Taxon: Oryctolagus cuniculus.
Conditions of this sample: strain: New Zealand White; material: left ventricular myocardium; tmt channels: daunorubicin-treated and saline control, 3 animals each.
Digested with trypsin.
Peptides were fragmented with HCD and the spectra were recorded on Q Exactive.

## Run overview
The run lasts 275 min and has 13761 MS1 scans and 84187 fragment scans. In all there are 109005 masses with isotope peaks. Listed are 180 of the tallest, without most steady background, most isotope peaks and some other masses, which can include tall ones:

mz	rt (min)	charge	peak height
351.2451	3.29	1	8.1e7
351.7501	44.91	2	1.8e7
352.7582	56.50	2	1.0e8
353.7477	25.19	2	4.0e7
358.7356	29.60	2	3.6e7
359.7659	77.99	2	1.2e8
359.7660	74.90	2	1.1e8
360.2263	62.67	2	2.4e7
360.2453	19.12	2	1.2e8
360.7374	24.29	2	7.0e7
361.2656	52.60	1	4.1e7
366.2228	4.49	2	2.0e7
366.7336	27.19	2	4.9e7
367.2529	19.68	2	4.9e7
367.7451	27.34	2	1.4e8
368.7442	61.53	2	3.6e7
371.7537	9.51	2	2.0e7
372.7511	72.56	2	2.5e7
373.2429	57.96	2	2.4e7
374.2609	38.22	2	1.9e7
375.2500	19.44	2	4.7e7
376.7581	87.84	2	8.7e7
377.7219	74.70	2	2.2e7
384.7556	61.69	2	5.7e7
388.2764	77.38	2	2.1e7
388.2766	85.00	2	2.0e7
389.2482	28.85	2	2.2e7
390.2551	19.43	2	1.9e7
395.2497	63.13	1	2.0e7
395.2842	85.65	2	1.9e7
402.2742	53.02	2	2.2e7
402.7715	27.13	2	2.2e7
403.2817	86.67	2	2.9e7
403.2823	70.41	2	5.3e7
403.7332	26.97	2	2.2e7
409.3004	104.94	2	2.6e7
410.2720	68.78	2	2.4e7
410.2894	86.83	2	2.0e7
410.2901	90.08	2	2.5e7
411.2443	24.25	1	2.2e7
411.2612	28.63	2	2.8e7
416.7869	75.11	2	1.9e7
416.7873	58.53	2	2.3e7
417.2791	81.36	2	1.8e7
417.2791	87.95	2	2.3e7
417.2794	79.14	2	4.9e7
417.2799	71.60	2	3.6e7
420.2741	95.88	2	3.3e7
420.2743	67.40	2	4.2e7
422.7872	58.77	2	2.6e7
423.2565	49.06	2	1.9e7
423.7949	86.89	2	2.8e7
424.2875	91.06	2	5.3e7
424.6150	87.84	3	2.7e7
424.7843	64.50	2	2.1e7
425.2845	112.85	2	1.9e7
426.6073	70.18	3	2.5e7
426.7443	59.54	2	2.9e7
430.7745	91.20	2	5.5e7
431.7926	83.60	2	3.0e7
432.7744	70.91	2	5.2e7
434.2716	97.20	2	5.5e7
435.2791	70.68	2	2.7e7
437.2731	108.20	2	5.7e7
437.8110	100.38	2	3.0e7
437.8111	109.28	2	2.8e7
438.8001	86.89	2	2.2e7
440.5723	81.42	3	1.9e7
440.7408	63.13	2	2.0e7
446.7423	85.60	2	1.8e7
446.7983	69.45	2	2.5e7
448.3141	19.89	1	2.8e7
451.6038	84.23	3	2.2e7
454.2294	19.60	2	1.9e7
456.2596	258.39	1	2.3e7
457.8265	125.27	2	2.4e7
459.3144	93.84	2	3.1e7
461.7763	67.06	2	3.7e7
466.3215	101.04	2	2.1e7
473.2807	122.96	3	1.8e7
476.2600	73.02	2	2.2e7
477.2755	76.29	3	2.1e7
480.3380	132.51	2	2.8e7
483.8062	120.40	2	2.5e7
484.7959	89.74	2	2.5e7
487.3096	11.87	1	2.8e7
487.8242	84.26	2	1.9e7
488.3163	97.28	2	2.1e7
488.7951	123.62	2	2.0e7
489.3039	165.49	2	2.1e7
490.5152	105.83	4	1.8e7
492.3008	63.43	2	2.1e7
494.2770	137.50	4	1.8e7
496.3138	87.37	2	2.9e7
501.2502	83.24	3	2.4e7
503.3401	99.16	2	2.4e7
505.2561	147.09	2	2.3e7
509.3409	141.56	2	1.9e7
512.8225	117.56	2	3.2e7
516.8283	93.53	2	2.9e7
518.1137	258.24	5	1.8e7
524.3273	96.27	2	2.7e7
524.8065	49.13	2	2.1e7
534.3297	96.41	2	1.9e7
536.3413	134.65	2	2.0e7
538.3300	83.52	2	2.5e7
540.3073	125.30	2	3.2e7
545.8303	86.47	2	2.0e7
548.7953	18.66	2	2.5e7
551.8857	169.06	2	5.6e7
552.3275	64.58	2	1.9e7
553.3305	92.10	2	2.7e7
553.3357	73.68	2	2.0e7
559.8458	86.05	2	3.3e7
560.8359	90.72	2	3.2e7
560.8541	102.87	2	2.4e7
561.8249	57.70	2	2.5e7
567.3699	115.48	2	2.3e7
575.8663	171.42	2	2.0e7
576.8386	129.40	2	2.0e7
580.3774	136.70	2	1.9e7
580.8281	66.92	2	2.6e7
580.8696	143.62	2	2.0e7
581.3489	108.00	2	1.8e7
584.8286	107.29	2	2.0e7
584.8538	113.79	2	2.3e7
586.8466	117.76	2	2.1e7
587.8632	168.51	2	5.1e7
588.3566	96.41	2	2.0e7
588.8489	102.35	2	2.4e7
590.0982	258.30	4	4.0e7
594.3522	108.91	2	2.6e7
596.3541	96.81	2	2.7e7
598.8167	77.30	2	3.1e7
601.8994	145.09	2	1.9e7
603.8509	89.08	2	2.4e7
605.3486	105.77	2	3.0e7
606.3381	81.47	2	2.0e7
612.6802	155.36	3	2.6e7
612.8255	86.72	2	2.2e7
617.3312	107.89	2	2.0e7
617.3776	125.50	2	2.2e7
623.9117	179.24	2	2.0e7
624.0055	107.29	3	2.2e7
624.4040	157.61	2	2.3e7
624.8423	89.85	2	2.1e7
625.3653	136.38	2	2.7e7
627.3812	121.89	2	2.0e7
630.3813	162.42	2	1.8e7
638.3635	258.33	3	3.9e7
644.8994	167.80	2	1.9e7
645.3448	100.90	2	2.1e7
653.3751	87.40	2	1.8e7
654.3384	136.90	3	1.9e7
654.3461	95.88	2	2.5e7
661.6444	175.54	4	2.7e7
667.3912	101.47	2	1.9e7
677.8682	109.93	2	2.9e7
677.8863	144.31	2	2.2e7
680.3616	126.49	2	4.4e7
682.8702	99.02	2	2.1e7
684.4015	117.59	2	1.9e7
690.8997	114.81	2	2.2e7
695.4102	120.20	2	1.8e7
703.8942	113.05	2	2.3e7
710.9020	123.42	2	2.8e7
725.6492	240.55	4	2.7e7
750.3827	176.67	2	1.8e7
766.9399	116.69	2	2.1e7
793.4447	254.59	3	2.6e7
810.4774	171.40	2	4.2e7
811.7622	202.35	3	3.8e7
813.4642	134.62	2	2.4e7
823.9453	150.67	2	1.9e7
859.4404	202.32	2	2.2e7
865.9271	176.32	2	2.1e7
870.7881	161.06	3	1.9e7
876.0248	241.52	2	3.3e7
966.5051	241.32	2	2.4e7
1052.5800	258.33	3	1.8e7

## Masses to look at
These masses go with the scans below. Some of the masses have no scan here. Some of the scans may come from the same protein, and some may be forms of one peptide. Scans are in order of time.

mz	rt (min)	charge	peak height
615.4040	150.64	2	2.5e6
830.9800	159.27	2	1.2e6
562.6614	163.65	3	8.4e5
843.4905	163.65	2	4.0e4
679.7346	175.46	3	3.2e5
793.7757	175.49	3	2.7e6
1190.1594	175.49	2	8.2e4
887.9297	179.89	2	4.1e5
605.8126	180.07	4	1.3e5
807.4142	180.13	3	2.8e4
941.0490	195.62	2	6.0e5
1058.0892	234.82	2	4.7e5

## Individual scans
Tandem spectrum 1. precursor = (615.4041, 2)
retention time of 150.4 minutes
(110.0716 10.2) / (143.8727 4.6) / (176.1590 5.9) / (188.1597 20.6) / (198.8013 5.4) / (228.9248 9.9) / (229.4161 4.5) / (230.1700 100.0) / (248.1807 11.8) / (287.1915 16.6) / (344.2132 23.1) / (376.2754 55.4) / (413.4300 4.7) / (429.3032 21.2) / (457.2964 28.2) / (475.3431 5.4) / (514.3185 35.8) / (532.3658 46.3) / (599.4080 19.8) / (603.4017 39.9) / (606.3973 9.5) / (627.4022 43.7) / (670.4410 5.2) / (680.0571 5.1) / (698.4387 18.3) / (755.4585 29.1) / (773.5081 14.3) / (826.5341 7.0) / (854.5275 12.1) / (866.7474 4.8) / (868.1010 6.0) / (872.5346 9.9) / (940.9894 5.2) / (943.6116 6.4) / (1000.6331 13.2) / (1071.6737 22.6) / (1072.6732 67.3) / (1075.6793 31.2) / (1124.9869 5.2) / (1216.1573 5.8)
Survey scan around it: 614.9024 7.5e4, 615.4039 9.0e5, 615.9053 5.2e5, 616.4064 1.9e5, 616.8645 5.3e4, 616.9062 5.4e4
Putative IDs:
  [+229.1629]-GGLGLAGVK[+229.1629] (very strong)
Source protein: Cytochrome b-c1 complex subunit 2, mitochondrial (LOC100347143, G1SKN0)
What each peak is:
  230.1700 tag ion
  287.1915 b1
  344.2132 b2
  376.2754 y1
  429.3032 a3
  457.2964 b3
  475.3431 y2
  514.3185 b4
  532.3658 y3
  599.4080 a5
  603.4017 y4
  606.3973 precursor-H2O²⁺
  627.4022 b5
  670.4410 a6
  698.4387 b6
  755.4585 b7
  773.5081 y6
  826.5341 a8
  854.5275 b8
  943.6116 y8

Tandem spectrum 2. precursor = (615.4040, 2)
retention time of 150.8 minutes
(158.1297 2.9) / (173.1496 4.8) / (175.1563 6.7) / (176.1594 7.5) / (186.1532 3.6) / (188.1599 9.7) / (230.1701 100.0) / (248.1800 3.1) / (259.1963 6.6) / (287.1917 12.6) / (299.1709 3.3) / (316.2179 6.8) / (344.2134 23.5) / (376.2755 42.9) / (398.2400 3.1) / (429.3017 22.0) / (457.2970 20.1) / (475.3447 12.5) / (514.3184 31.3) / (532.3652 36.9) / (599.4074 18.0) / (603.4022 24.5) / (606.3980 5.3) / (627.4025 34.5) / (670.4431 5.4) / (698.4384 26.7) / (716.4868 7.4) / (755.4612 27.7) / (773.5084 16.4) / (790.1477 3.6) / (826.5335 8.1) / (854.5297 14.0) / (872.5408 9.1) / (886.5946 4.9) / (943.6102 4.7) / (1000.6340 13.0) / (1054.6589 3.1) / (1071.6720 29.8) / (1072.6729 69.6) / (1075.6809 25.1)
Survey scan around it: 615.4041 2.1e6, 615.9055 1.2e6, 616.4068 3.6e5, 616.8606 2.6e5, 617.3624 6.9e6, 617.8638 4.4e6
The same precursor as scan 1 and at about the same time. Shared peaks include that scan's b7, b8, y1, y2, y3, y4, y6 and y8.
Putative IDs:
  [+229.1629]-GGLGLAGVK[+229.1629] (very strong)
Source protein: Cytochrome b-c1 complex subunit 2, mitochondrial (LOC100347143, G1SKN0)
What each peak is:
  230.1701 tag ion
  259.1963 a1
  287.1917 b1
  299.1709 internal GLAG
  316.2179 a2
  344.2134 b2
  376.2755 y1
  429.3017 a3
  457.2970 b3
  475.3447 y2
  514.3184 b4
  532.3652 y3
  599.4074 a5
  603.4022 y4
  606.3980 precursor-H2O²⁺
  627.4025 b5
  670.4431 a6
  698.4384 b6
  716.4868 y5
  755.4612 b7
  773.5084 y6
  826.5335 a8
  854.5297 b8
  886.5946 y7
  943.6102 y8

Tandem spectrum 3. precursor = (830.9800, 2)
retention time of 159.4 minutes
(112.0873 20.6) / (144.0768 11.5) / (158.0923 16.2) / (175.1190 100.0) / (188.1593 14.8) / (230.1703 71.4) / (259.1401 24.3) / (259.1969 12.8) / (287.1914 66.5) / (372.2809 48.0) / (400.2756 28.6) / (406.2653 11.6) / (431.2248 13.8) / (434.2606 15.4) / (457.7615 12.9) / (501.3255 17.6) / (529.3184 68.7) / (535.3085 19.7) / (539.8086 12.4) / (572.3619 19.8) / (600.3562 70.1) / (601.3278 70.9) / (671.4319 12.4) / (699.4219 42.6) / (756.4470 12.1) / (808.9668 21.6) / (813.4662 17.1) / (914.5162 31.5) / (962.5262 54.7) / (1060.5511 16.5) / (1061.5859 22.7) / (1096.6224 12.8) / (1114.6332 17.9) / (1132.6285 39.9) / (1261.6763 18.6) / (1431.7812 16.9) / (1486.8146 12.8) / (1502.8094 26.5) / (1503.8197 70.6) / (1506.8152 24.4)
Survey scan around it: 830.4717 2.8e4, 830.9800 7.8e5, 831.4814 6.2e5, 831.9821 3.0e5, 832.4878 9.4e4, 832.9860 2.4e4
Putative IDs:
  [+229.1629]-GIEAVGGTLSVTATR (very strong)
Source protein: Cytochrome b-c1 complex subunit 2, mitochondrial (LOC100347143, G1SKN0)
What each peak is:
  112.0873 imm. R-NH3
  158.0923 y1-NH3
  175.1190 y1
  230.1703 tag ion
  259.1401 y2-NH3
  259.1969 a1
  287.1914 b1
  372.2809 a2
  400.2756 b2
  431.2248 y4-NH3
  501.3255 a3
  529.3184 b3
  572.3619 a4
  600.3562 b4
  671.4319 a5
  699.4219 b5
  756.4470 b6
  813.4662 b7
  914.5162 b8
  962.5262 y10
  1061.5859 y11
  1096.6224 b10-H2O
  1114.6332 b10
  1132.6285 y12
  1261.6763 y13

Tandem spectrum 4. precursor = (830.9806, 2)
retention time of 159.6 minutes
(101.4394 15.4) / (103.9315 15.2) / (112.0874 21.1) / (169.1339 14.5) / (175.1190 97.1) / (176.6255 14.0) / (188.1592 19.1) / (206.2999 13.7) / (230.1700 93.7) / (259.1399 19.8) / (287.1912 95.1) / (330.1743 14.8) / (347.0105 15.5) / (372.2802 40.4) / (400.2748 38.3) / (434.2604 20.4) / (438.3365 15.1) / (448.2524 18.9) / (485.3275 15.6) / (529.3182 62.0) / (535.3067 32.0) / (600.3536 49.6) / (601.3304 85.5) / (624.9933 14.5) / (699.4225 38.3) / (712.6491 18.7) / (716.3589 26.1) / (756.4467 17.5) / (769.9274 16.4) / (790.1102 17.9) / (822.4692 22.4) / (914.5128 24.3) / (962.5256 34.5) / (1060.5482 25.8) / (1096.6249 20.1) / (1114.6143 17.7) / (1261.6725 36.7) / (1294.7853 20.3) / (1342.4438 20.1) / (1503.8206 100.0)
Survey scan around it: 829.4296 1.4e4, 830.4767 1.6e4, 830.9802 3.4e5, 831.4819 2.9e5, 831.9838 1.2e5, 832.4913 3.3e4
The same precursor as scan 3 and at about the same time. Recurring here: that scan's b3, b4, b5, b6, b8, y1, y10 and y13.
Putative IDs:
  [+229.1629]-GIEAVGGTLSVTATR (very strong)
Source protein: Cytochrome b-c1 complex subunit 2, mitochondrial (LOC100347143, G1SKN0)
What each peak is:
  112.0874 imm. R-NH3
  175.1190 y1
  230.1700 tag ion
  259.1399 y2-NH3
  287.1912 b1
  330.1743 y3-NH3
  372.2802 a2
  400.2748 b2
  448.2524 y4
  529.3182 b3
  600.3536 b4
  699.4225 b5
  756.4467 b6
  914.5128 b8
  962.5256 y10
  1096.6249 b10-H2O
  1261.6725 y13

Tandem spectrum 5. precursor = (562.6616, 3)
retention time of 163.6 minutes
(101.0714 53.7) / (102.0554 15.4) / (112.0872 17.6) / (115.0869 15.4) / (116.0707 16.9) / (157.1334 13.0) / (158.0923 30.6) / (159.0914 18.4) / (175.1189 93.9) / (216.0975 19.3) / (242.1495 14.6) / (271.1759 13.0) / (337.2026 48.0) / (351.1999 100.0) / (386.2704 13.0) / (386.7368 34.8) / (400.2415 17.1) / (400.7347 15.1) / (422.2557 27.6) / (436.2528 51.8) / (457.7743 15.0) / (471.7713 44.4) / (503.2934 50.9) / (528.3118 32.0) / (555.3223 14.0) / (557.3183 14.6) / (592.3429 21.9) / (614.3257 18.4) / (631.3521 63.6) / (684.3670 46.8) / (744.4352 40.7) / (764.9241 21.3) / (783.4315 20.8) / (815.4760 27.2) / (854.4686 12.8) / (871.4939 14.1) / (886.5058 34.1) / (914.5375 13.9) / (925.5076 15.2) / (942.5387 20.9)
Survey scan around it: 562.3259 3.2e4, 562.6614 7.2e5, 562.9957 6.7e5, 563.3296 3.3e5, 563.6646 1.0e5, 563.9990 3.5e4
Putative IDs:
  [+229.1629]-RWEVAALQSQLR (very strong)
Source protein: Cytochrome b-c1 complex subunit 2, mitochondrial (LOC100347143, G1SKN0)
What each peak is:
  101.0714 imm. Q
  102.0554 imm. E
  112.0872 imm. R-NH3
  158.0923 y1-NH3
  159.0914 imm. W
  175.1189 y1
  216.0975 internal QS
  242.1495 internal LQ
  271.1759 y2-NH3
  351.1999 b3²⁺
  386.2704 b1
  400.7347 b4²⁺
  436.2528 b5²⁺
  471.7713 b6²⁺
  503.2934 y4
  528.3118 b7²⁺
  555.3223 b2-NH3
  592.3429 b8²⁺
  614.3257 y5-NH3
  631.3521 y5
  684.3670 b3-NH3
  744.4352 y6
  783.4315 b4-NH3
  815.4760 y7
  854.4686 b5-NH3
  871.4939 b5
  886.5058 y8
  914.5375 a6
  925.5076 b6-NH3
  942.5387 b6

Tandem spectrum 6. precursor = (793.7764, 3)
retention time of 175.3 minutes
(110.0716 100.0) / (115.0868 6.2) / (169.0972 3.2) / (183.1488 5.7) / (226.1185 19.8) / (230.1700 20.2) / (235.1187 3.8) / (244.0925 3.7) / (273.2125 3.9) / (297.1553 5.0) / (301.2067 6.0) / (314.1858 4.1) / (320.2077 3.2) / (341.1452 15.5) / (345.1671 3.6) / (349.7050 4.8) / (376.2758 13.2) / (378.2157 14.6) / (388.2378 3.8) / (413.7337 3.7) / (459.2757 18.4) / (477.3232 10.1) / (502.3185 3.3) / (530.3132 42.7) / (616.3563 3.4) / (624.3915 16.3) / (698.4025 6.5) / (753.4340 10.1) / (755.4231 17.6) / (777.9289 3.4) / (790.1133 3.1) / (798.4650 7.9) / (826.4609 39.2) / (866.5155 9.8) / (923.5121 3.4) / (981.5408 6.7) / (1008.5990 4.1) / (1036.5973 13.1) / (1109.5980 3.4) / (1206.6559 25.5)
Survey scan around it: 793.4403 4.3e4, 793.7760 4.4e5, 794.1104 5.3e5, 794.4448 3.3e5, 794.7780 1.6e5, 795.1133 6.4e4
Putative IDs:
  [+229.1629]-ASAAPAGAPLHPQDLEFTK[+229.1629] (very strong)
Source protein: Cytochrome b-c1 complex subunit 2, mitochondrial (LOC100347143, G1SKN0)
What each peak is:
  110.0716 imm. H
  169.0972 internal AP
  226.1185 internal PQ
  230.1700 tag ion
  235.1187 internal HP
  244.0925 internal QD
  273.2125 a1
  297.1553 internal APAG
  301.2067 b1
  341.1452 internal PQD
  376.2758 y1
  388.2378 b2
  459.2757 b3
  477.3232 y2
  502.3185 a4
  530.3132 b4
  624.3915 y3
  698.4025 b6
  753.4340 y4
  755.4231 b7
  798.4650 a8
  826.4609 b8
  866.5155 y5
  923.5121 b9
  981.5408 y6
  1008.5990 a10
  1036.5973 b10
  1109.5980 y7
  1206.6559 y8

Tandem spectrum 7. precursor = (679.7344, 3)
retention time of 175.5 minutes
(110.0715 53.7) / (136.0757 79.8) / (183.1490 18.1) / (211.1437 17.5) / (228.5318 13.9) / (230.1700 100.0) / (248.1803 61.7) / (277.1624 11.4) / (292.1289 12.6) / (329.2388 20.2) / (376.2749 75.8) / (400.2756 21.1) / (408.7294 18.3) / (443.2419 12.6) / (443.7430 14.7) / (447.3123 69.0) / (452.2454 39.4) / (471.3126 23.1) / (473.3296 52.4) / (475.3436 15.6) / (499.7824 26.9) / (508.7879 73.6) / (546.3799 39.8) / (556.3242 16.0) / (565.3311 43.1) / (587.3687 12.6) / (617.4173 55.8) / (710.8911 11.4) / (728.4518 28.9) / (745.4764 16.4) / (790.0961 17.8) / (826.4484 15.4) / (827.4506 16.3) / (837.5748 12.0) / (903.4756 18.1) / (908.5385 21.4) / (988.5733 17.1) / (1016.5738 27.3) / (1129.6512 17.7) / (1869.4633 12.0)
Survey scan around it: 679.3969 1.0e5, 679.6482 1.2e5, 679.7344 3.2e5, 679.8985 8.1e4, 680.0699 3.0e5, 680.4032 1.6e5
Putative IDs:
  [+229.1629]-RGSNATSLLYQAVAK[+229.1629] (very strong)
Source protein: Cytochrome b-c1 complex subunit 2, mitochondrial (LOC100347143, G1SKN0)
What each peak is:
  136.0757 imm. Y
  230.1700 tag ion
  292.1289 internal YQ
  376.2749 y1
  408.7294 b6²⁺
  443.2419 b7-H2O²⁺
  447.3123 y2
  452.2454 b7²⁺
  499.7824 b8-H2O²⁺
  508.7879 b8²⁺
  546.3799 y3
  556.3242 b9-H2O²⁺
  565.3311 b9²⁺
  617.4173 y4
  710.8911 b11²⁺
  728.4518 y5-NH3
  745.4764 y5
  903.4756 b7
  908.5385 y6
  988.5733 a8
  1016.5738 b8
  1129.6512 b9

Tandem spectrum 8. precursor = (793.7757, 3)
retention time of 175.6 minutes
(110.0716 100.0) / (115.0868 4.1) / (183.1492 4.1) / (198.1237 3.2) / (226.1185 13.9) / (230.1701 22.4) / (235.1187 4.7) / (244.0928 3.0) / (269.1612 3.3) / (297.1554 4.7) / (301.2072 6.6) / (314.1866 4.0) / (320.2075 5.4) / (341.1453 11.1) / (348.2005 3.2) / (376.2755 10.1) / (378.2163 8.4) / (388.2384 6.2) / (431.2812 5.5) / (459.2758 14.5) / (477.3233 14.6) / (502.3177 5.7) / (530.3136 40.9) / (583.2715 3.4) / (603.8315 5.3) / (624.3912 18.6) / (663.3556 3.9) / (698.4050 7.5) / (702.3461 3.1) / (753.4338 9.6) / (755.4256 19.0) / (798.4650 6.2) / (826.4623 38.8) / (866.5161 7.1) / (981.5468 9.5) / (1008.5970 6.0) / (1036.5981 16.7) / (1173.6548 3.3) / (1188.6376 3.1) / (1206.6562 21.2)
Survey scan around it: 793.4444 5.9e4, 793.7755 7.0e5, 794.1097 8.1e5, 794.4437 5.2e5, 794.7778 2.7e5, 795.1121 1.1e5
The same precursor as scan 6 and at about the same time. The peaks in common include scan 6's b10, y1, y2, y3, y4, y5, y6 and y8.
Putative IDs:
  [+229.1629]-ASAAPAGAPLHPQDLEFTK[+229.1629] (very strong)
Source protein: Cytochrome b-c1 complex subunit 2, mitochondrial (LOC100347143, G1SKN0)
What each peak is:
  110.0716 imm. H
  198.1237 internal PQ-CO
  226.1185 internal PQ
  230.1701 tag ion
  235.1187 internal HP
  244.0928 internal QD
  297.1554 internal APAG
  301.2072 b1
  341.1453 internal PQD
  348.2005 internal PLH
  376.2755 y1
  388.2384 b2
  431.2812 a3
  459.2758 b3
  477.3233 y2
  502.3177 a4
  530.3136 b4
  583.2715 internal PQDLE
  603.8315 y8²⁺
  624.3912 y3
  663.3556 y9-H2O²⁺
  698.4050 b6
  753.4338 y4
  755.4256 b7
  798.4650 a8
  826.4623 b8
  866.5161 y5
  981.5468 y6
  1008.5970 a10
  1036.5981 b10
  1173.6548 b11
  1188.6376 y8-H2O
  1206.6562 y8

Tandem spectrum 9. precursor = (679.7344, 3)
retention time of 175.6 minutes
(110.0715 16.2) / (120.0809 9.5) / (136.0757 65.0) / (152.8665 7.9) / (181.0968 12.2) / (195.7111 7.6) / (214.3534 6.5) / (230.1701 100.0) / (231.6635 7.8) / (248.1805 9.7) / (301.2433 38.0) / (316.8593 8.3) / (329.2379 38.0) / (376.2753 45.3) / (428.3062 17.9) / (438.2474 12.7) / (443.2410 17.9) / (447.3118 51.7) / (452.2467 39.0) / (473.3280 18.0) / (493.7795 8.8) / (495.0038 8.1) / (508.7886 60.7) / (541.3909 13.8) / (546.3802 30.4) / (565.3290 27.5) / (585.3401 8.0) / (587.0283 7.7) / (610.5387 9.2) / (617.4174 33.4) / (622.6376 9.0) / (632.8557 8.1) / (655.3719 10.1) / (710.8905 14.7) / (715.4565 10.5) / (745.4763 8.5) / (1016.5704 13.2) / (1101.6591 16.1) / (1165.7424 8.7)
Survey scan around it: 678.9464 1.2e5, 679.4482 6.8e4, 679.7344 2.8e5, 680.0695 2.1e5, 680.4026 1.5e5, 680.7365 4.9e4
The same precursor as scan 7 and at about the same time. The peaks in common include scan 7's b8²⁺, b9²⁺, b11²⁺, y1, y2, y3, y4 and y5.
Putative IDs:
  [+229.1629]-RGSNATSLLYQAVAK[+229.1629] (very strong)
Source protein: Cytochrome b-c1 complex subunit 2, mitochondrial (LOC100347143, G1SKN0)
What each peak is:
  136.0757 imm. Y
  230.1701 tag ion
  376.2753 y1
  443.2410 b7-H2O²⁺
  447.3118 y2
  452.2467 b7²⁺
  508.7886 b8²⁺
  546.3802 y3
  565.3290 b9²⁺
  617.4174 y4
  710.8905 b11²⁺
  745.4763 y5
  1016.5704 b8

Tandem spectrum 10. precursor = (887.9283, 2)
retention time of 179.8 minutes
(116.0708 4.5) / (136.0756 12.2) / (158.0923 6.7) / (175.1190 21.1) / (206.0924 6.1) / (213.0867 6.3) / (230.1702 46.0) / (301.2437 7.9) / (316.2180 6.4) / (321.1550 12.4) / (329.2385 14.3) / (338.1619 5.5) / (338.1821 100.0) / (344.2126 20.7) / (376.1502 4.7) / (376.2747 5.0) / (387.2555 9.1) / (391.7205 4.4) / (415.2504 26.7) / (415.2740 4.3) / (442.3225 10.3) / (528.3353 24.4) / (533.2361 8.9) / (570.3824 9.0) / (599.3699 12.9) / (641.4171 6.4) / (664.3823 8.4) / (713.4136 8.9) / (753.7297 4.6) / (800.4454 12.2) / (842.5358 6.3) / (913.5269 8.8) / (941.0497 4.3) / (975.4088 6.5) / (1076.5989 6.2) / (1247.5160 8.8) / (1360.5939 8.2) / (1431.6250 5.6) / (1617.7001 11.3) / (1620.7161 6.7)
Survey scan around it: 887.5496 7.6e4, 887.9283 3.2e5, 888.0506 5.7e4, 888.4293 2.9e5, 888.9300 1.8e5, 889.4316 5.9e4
Putative IDs:
  [+229.1629]-NALANSLYC[+45.9877]PDYR (very strong)
Source protein: Cytochrome b-c1 complex subunit 2, mitochondrial (LOC100347143, G1SKN0)
What each peak is:
  136.0756 imm. Y
  158.0923 y1-NH3
  175.1190 y1
  213.0867 internal PD
  230.1702 tag ion
  316.2180 a1
  321.1550 y2-NH3
  338.1821 y2
  344.2126 b1
  376.1502 internal PDY
  387.2555 a2
  415.2504 b2
  528.3353 b3
  533.2361 y4-NH3
  599.3699 b4
  713.4136 b5
  800.4454 b6
  913.5269 b7
  975.4088 y7
  1076.5989 b8
  1247.5160 y10
  1360.5939 y11
  1431.6250 y12

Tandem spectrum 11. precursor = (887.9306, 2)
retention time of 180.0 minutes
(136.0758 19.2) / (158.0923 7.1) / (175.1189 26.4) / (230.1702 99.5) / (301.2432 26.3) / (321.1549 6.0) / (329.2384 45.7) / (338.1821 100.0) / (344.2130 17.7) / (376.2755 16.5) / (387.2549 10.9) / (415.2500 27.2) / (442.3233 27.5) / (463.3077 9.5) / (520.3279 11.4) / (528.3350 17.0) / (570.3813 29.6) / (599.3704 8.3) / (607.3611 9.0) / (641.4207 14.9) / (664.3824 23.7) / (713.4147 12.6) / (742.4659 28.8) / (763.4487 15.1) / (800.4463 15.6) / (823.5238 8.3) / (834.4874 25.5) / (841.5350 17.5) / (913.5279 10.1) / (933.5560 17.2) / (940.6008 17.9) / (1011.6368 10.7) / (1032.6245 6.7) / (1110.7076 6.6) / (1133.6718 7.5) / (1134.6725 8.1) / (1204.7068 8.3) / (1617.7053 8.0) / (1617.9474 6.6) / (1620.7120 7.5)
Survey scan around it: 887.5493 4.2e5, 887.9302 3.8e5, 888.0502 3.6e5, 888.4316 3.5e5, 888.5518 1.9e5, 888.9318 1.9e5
The same precursor as scan 10 and at about the same time. Recurring here: that scan's b2, b3, b4, b5, b6, b7, y1 and y2.
Putative IDs:
  [+229.1629]-NALANSLYC[+45.9877]PDYR (very strong)
Source protein: Cytochrome b-c1 complex subunit 2, mitochondrial (LOC100347143, G1SKN0)
What each peak is:
  136.0758 imm. Y
  158.0923 y1-NH3
  175.1189 y1
  230.1702 tag ion
  321.1549 y2-NH3
  338.1821 y2
  344.2130 b1
  387.2549 a2
  415.2500 b2
  528.3350 b3
  599.3704 b4
  713.4147 b5
  800.4463 b6
  913.5279 b7
Apparently also in the isolation window: [+229.1629]-VLQATVVAVGSGSK[+229.1629] [z=2] - y1 376.2755, b2 442.3233, y2 463.3077, y3 520.3279, b3 570.3813, y4 607.3611, b4 641.4207, y5 664.3824, b5 742.4659, y6 763.4487, y7 834.4874, b6 841.5350, y8 933.5560, b7 940.6008, b8 1011.6368, y9 1032.6245, b9 1110.7076, y10 1133.6718, y11 1204.7068

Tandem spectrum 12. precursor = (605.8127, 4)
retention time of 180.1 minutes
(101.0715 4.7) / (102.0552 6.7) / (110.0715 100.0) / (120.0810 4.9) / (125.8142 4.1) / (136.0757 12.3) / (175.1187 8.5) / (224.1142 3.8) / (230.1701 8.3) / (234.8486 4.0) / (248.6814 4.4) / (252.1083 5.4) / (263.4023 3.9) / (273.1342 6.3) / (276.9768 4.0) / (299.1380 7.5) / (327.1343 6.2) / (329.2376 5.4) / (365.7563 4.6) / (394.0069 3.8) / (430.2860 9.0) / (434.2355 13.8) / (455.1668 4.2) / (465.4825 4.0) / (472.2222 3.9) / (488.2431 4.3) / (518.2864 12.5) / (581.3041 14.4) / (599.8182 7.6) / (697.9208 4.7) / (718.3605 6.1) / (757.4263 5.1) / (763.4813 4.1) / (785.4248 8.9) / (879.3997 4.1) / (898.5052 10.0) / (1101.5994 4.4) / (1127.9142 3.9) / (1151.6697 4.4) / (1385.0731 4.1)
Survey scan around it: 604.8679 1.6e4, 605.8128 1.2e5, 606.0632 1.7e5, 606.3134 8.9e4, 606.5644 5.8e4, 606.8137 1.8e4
Putative IDs:
  [+229.1629]-VTPEELHYYVQNHFTSAR (very strong)
Source protein: Cytochrome b-c1 complex subunit 2, mitochondrial (LOC100347143, G1SKN0)
What each peak is:
  101.0715 imm. Q
  102.0552 imm. E
  110.0715 imm. H
  120.0810 imm. F
  136.0757 imm. Y
  175.1187 y1
  224.1142 internal NH-CO
  230.1701 tag ion
  252.1083 internal NH
  299.1380 internal YY-CO
  327.1343 internal YY
  329.2376 b1
  430.2860 b2
  434.2355 y4
  472.2222 y8-NH3²⁺
  518.2864 b7²⁺
  581.3041 y5
  599.8182 b8²⁺
  718.3605 y6
  757.4263 a5
  785.4248 b5
  898.5052 b6

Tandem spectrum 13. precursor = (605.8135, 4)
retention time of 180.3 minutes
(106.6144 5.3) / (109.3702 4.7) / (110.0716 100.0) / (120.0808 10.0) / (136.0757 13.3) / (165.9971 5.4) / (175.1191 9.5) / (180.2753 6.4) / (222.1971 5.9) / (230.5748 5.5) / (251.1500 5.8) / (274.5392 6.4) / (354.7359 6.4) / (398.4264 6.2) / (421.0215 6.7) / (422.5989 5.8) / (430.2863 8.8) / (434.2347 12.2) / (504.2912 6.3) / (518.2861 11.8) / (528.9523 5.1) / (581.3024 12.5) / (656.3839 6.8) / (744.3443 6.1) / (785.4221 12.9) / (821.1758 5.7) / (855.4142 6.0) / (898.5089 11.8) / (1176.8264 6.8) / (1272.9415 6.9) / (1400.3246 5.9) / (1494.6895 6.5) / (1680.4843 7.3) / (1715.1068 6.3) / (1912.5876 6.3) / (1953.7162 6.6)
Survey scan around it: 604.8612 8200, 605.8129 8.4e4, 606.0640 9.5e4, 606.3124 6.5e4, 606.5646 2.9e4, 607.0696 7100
Same precursor as scan 12 and at about the same time. Shared peaks include scan 12's b2, b5, b6, b7²⁺, y1, y4 and y5.
Putative IDs:
  [+229.1629]-VTPEELHYYVQNHFTSAR (strong)
Source protein: Cytochrome b-c1 complex subunit 2, mitochondrial (LOC100347143, G1SKN0)
What each peak is:
  110.0716 imm. H
  120.0808 imm. F
  136.0757 imm. Y
  175.1191 y1
  251.1500 internal LH
  430.2863 b2
  434.2347 y4
  518.2861 b7²⁺
  581.3024 y5
  656.3839 b4
  785.4221 b5
  898.5089 b6

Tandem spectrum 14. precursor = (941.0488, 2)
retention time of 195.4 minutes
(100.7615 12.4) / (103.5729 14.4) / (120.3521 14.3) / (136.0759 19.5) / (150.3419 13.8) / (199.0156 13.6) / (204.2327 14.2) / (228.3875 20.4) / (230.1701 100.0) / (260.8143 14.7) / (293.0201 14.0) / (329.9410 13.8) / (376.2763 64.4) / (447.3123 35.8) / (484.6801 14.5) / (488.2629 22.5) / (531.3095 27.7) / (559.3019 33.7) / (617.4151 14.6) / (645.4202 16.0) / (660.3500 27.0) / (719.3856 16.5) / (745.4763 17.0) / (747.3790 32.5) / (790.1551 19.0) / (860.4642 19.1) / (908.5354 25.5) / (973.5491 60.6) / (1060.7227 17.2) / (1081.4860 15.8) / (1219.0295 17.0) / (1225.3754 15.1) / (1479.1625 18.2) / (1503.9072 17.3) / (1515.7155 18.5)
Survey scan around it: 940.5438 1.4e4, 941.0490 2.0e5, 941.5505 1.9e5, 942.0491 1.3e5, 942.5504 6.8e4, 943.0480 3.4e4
Compared with scan 7, this peptide measures about 156.10 Da lighter. Shared peaks include scan 7's y1, y2, y4, y5 and y6. Moved by the same mass: that scan's b7 to 747.3790 (b6 here), b8 to 860.4642 (b7 here), b9 to 973.5491 (b8 here).
Putative IDs:
  [+229.1629]-GSNATSLLYQAVAK[+229.1629] (very strong)
Source protein: Cytochrome b-c1 complex subunit 2, mitochondrial (LOC100347143, G1SKN0)
What each peak is:
  136.0759 imm. Y
  230.1701 tag ion
  376.2763 y1
  447.3123 y2
  488.2629 b3
  531.3095 a4
  559.3019 b4
  617.4151 y4
  660.3500 b5
  719.3856 a6
  745.4763 y5
  747.3790 b6
  860.4642 b7
  908.5354 y6
  973.5491 b8

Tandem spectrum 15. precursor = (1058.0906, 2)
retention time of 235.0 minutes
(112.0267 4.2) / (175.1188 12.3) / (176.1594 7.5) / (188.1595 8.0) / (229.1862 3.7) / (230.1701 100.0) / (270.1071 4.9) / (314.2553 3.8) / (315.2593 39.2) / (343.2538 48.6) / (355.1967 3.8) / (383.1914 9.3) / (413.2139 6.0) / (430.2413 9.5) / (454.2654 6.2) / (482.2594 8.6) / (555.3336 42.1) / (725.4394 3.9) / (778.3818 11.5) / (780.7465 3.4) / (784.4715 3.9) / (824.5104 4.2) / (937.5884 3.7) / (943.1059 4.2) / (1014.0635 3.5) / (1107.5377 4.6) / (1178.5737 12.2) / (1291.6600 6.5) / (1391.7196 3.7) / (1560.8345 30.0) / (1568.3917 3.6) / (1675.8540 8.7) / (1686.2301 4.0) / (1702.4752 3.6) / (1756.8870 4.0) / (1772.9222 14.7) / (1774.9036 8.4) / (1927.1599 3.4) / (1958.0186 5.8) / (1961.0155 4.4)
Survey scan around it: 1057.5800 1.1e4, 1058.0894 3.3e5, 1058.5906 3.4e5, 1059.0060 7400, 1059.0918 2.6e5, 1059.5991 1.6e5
Putative IDs:
  [+229.1629]-LPN[+0.9840]GLVIASLENYAPASR (very strong)
Source protein: Cytochrome b-c1 complex subunit 2, mitochondrial (LOC100347143, G1SKN0)
What each peak is:
  175.1188 y1
  230.1701 tag ion
  270.1071 internal PN[+0.9840]G
  315.2593 a1
  343.2538 b1
  383.1914 internal PN[+0.9840]GL
  413.2139 y4-NH3
  430.2413 y4
  482.2594 internal PN[+0.9840]GLV
  555.3336 b3
  725.4394 b5
  778.3818 y7
  824.5104 b6
  937.5884 b7
  1107.5377 y10
  1178.5737 y11
  1291.6600 y12
  1560.8345 y15
  1675.8540 y16
  1772.9222 y17

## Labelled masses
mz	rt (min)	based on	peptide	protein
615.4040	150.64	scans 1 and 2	[+229.1629]-GGLGLAGVK[+229.1629]	Cytochrome b-c1 complex subunit 2, mitochondrial (G1SKN0)
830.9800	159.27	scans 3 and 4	[+229.1629]-GIEAVGGTLSVTATR	Cytochrome b-c1 complex subunit 2, mitochondrial (G1SKN0)
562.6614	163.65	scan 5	[+229.1629]-RWEVAALQSQLR	Cytochrome b-c1 complex subunit 2, mitochondrial (G1SKN0)
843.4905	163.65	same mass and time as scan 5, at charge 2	[+229.1629]-RWEVAALQSQLR	Cytochrome b-c1 complex subunit 2, mitochondrial (G1SKN0)
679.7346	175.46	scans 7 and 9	[+229.1629]-RGSNATSLLYQAVAK[+229.1629]	Cytochrome b-c1 complex subunit 2, mitochondrial (G1SKN0)
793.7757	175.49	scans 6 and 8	[+229.1629]-ASAAPAGAPLHPQDLEFTK[+229.1629]	Cytochrome b-c1 complex subunit 2, mitochondrial (G1SKN0)
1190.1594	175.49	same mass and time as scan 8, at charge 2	[+229.1629]-ASAAPAGAPLHPQDLEFTK[+229.1629]	Cytochrome b-c1 complex subunit 2, mitochondrial (G1SKN0)
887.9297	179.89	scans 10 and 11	[+229.1629]-NALANSLYC[+45.9877]PDYR	Cytochrome b-c1 complex subunit 2, mitochondrial (G1SKN0)
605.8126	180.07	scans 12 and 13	[+229.1629]-VTPEELHYYVQNHFTSAR	Cytochrome b-c1 complex subunit 2, mitochondrial (G1SKN0)
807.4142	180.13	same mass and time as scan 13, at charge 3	[+229.1629]-VTPEELHYYVQNHFTSAR	Cytochrome b-c1 complex subunit 2, mitochondrial (G1SKN0)
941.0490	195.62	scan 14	[+229.1629]-GSNATSLLYQAVAK[+229.1629]	Cytochrome b-c1 complex subunit 2, mitochondrial (G1SKN0)
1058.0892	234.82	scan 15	[+229.1629]-LPN[+0.9840]GLVIASLENYAPASR	Cytochrome b-c1 complex subunit 2, mitochondrial (G1SKN0)

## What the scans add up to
- Scans 1, 2, 3, 4, 5, 6, 7, 8, 9, 10, 11, 12, 13, 14 and 15: 9 peptides of Cytochrome b-c1 complex subunit 2, mitochondrial (LOC100347143, G1SKN0). These scans cover residues 24-60, 102-116, 148-159, 184-196, 200-217, 242-250 and 301-315 of its 453 residues.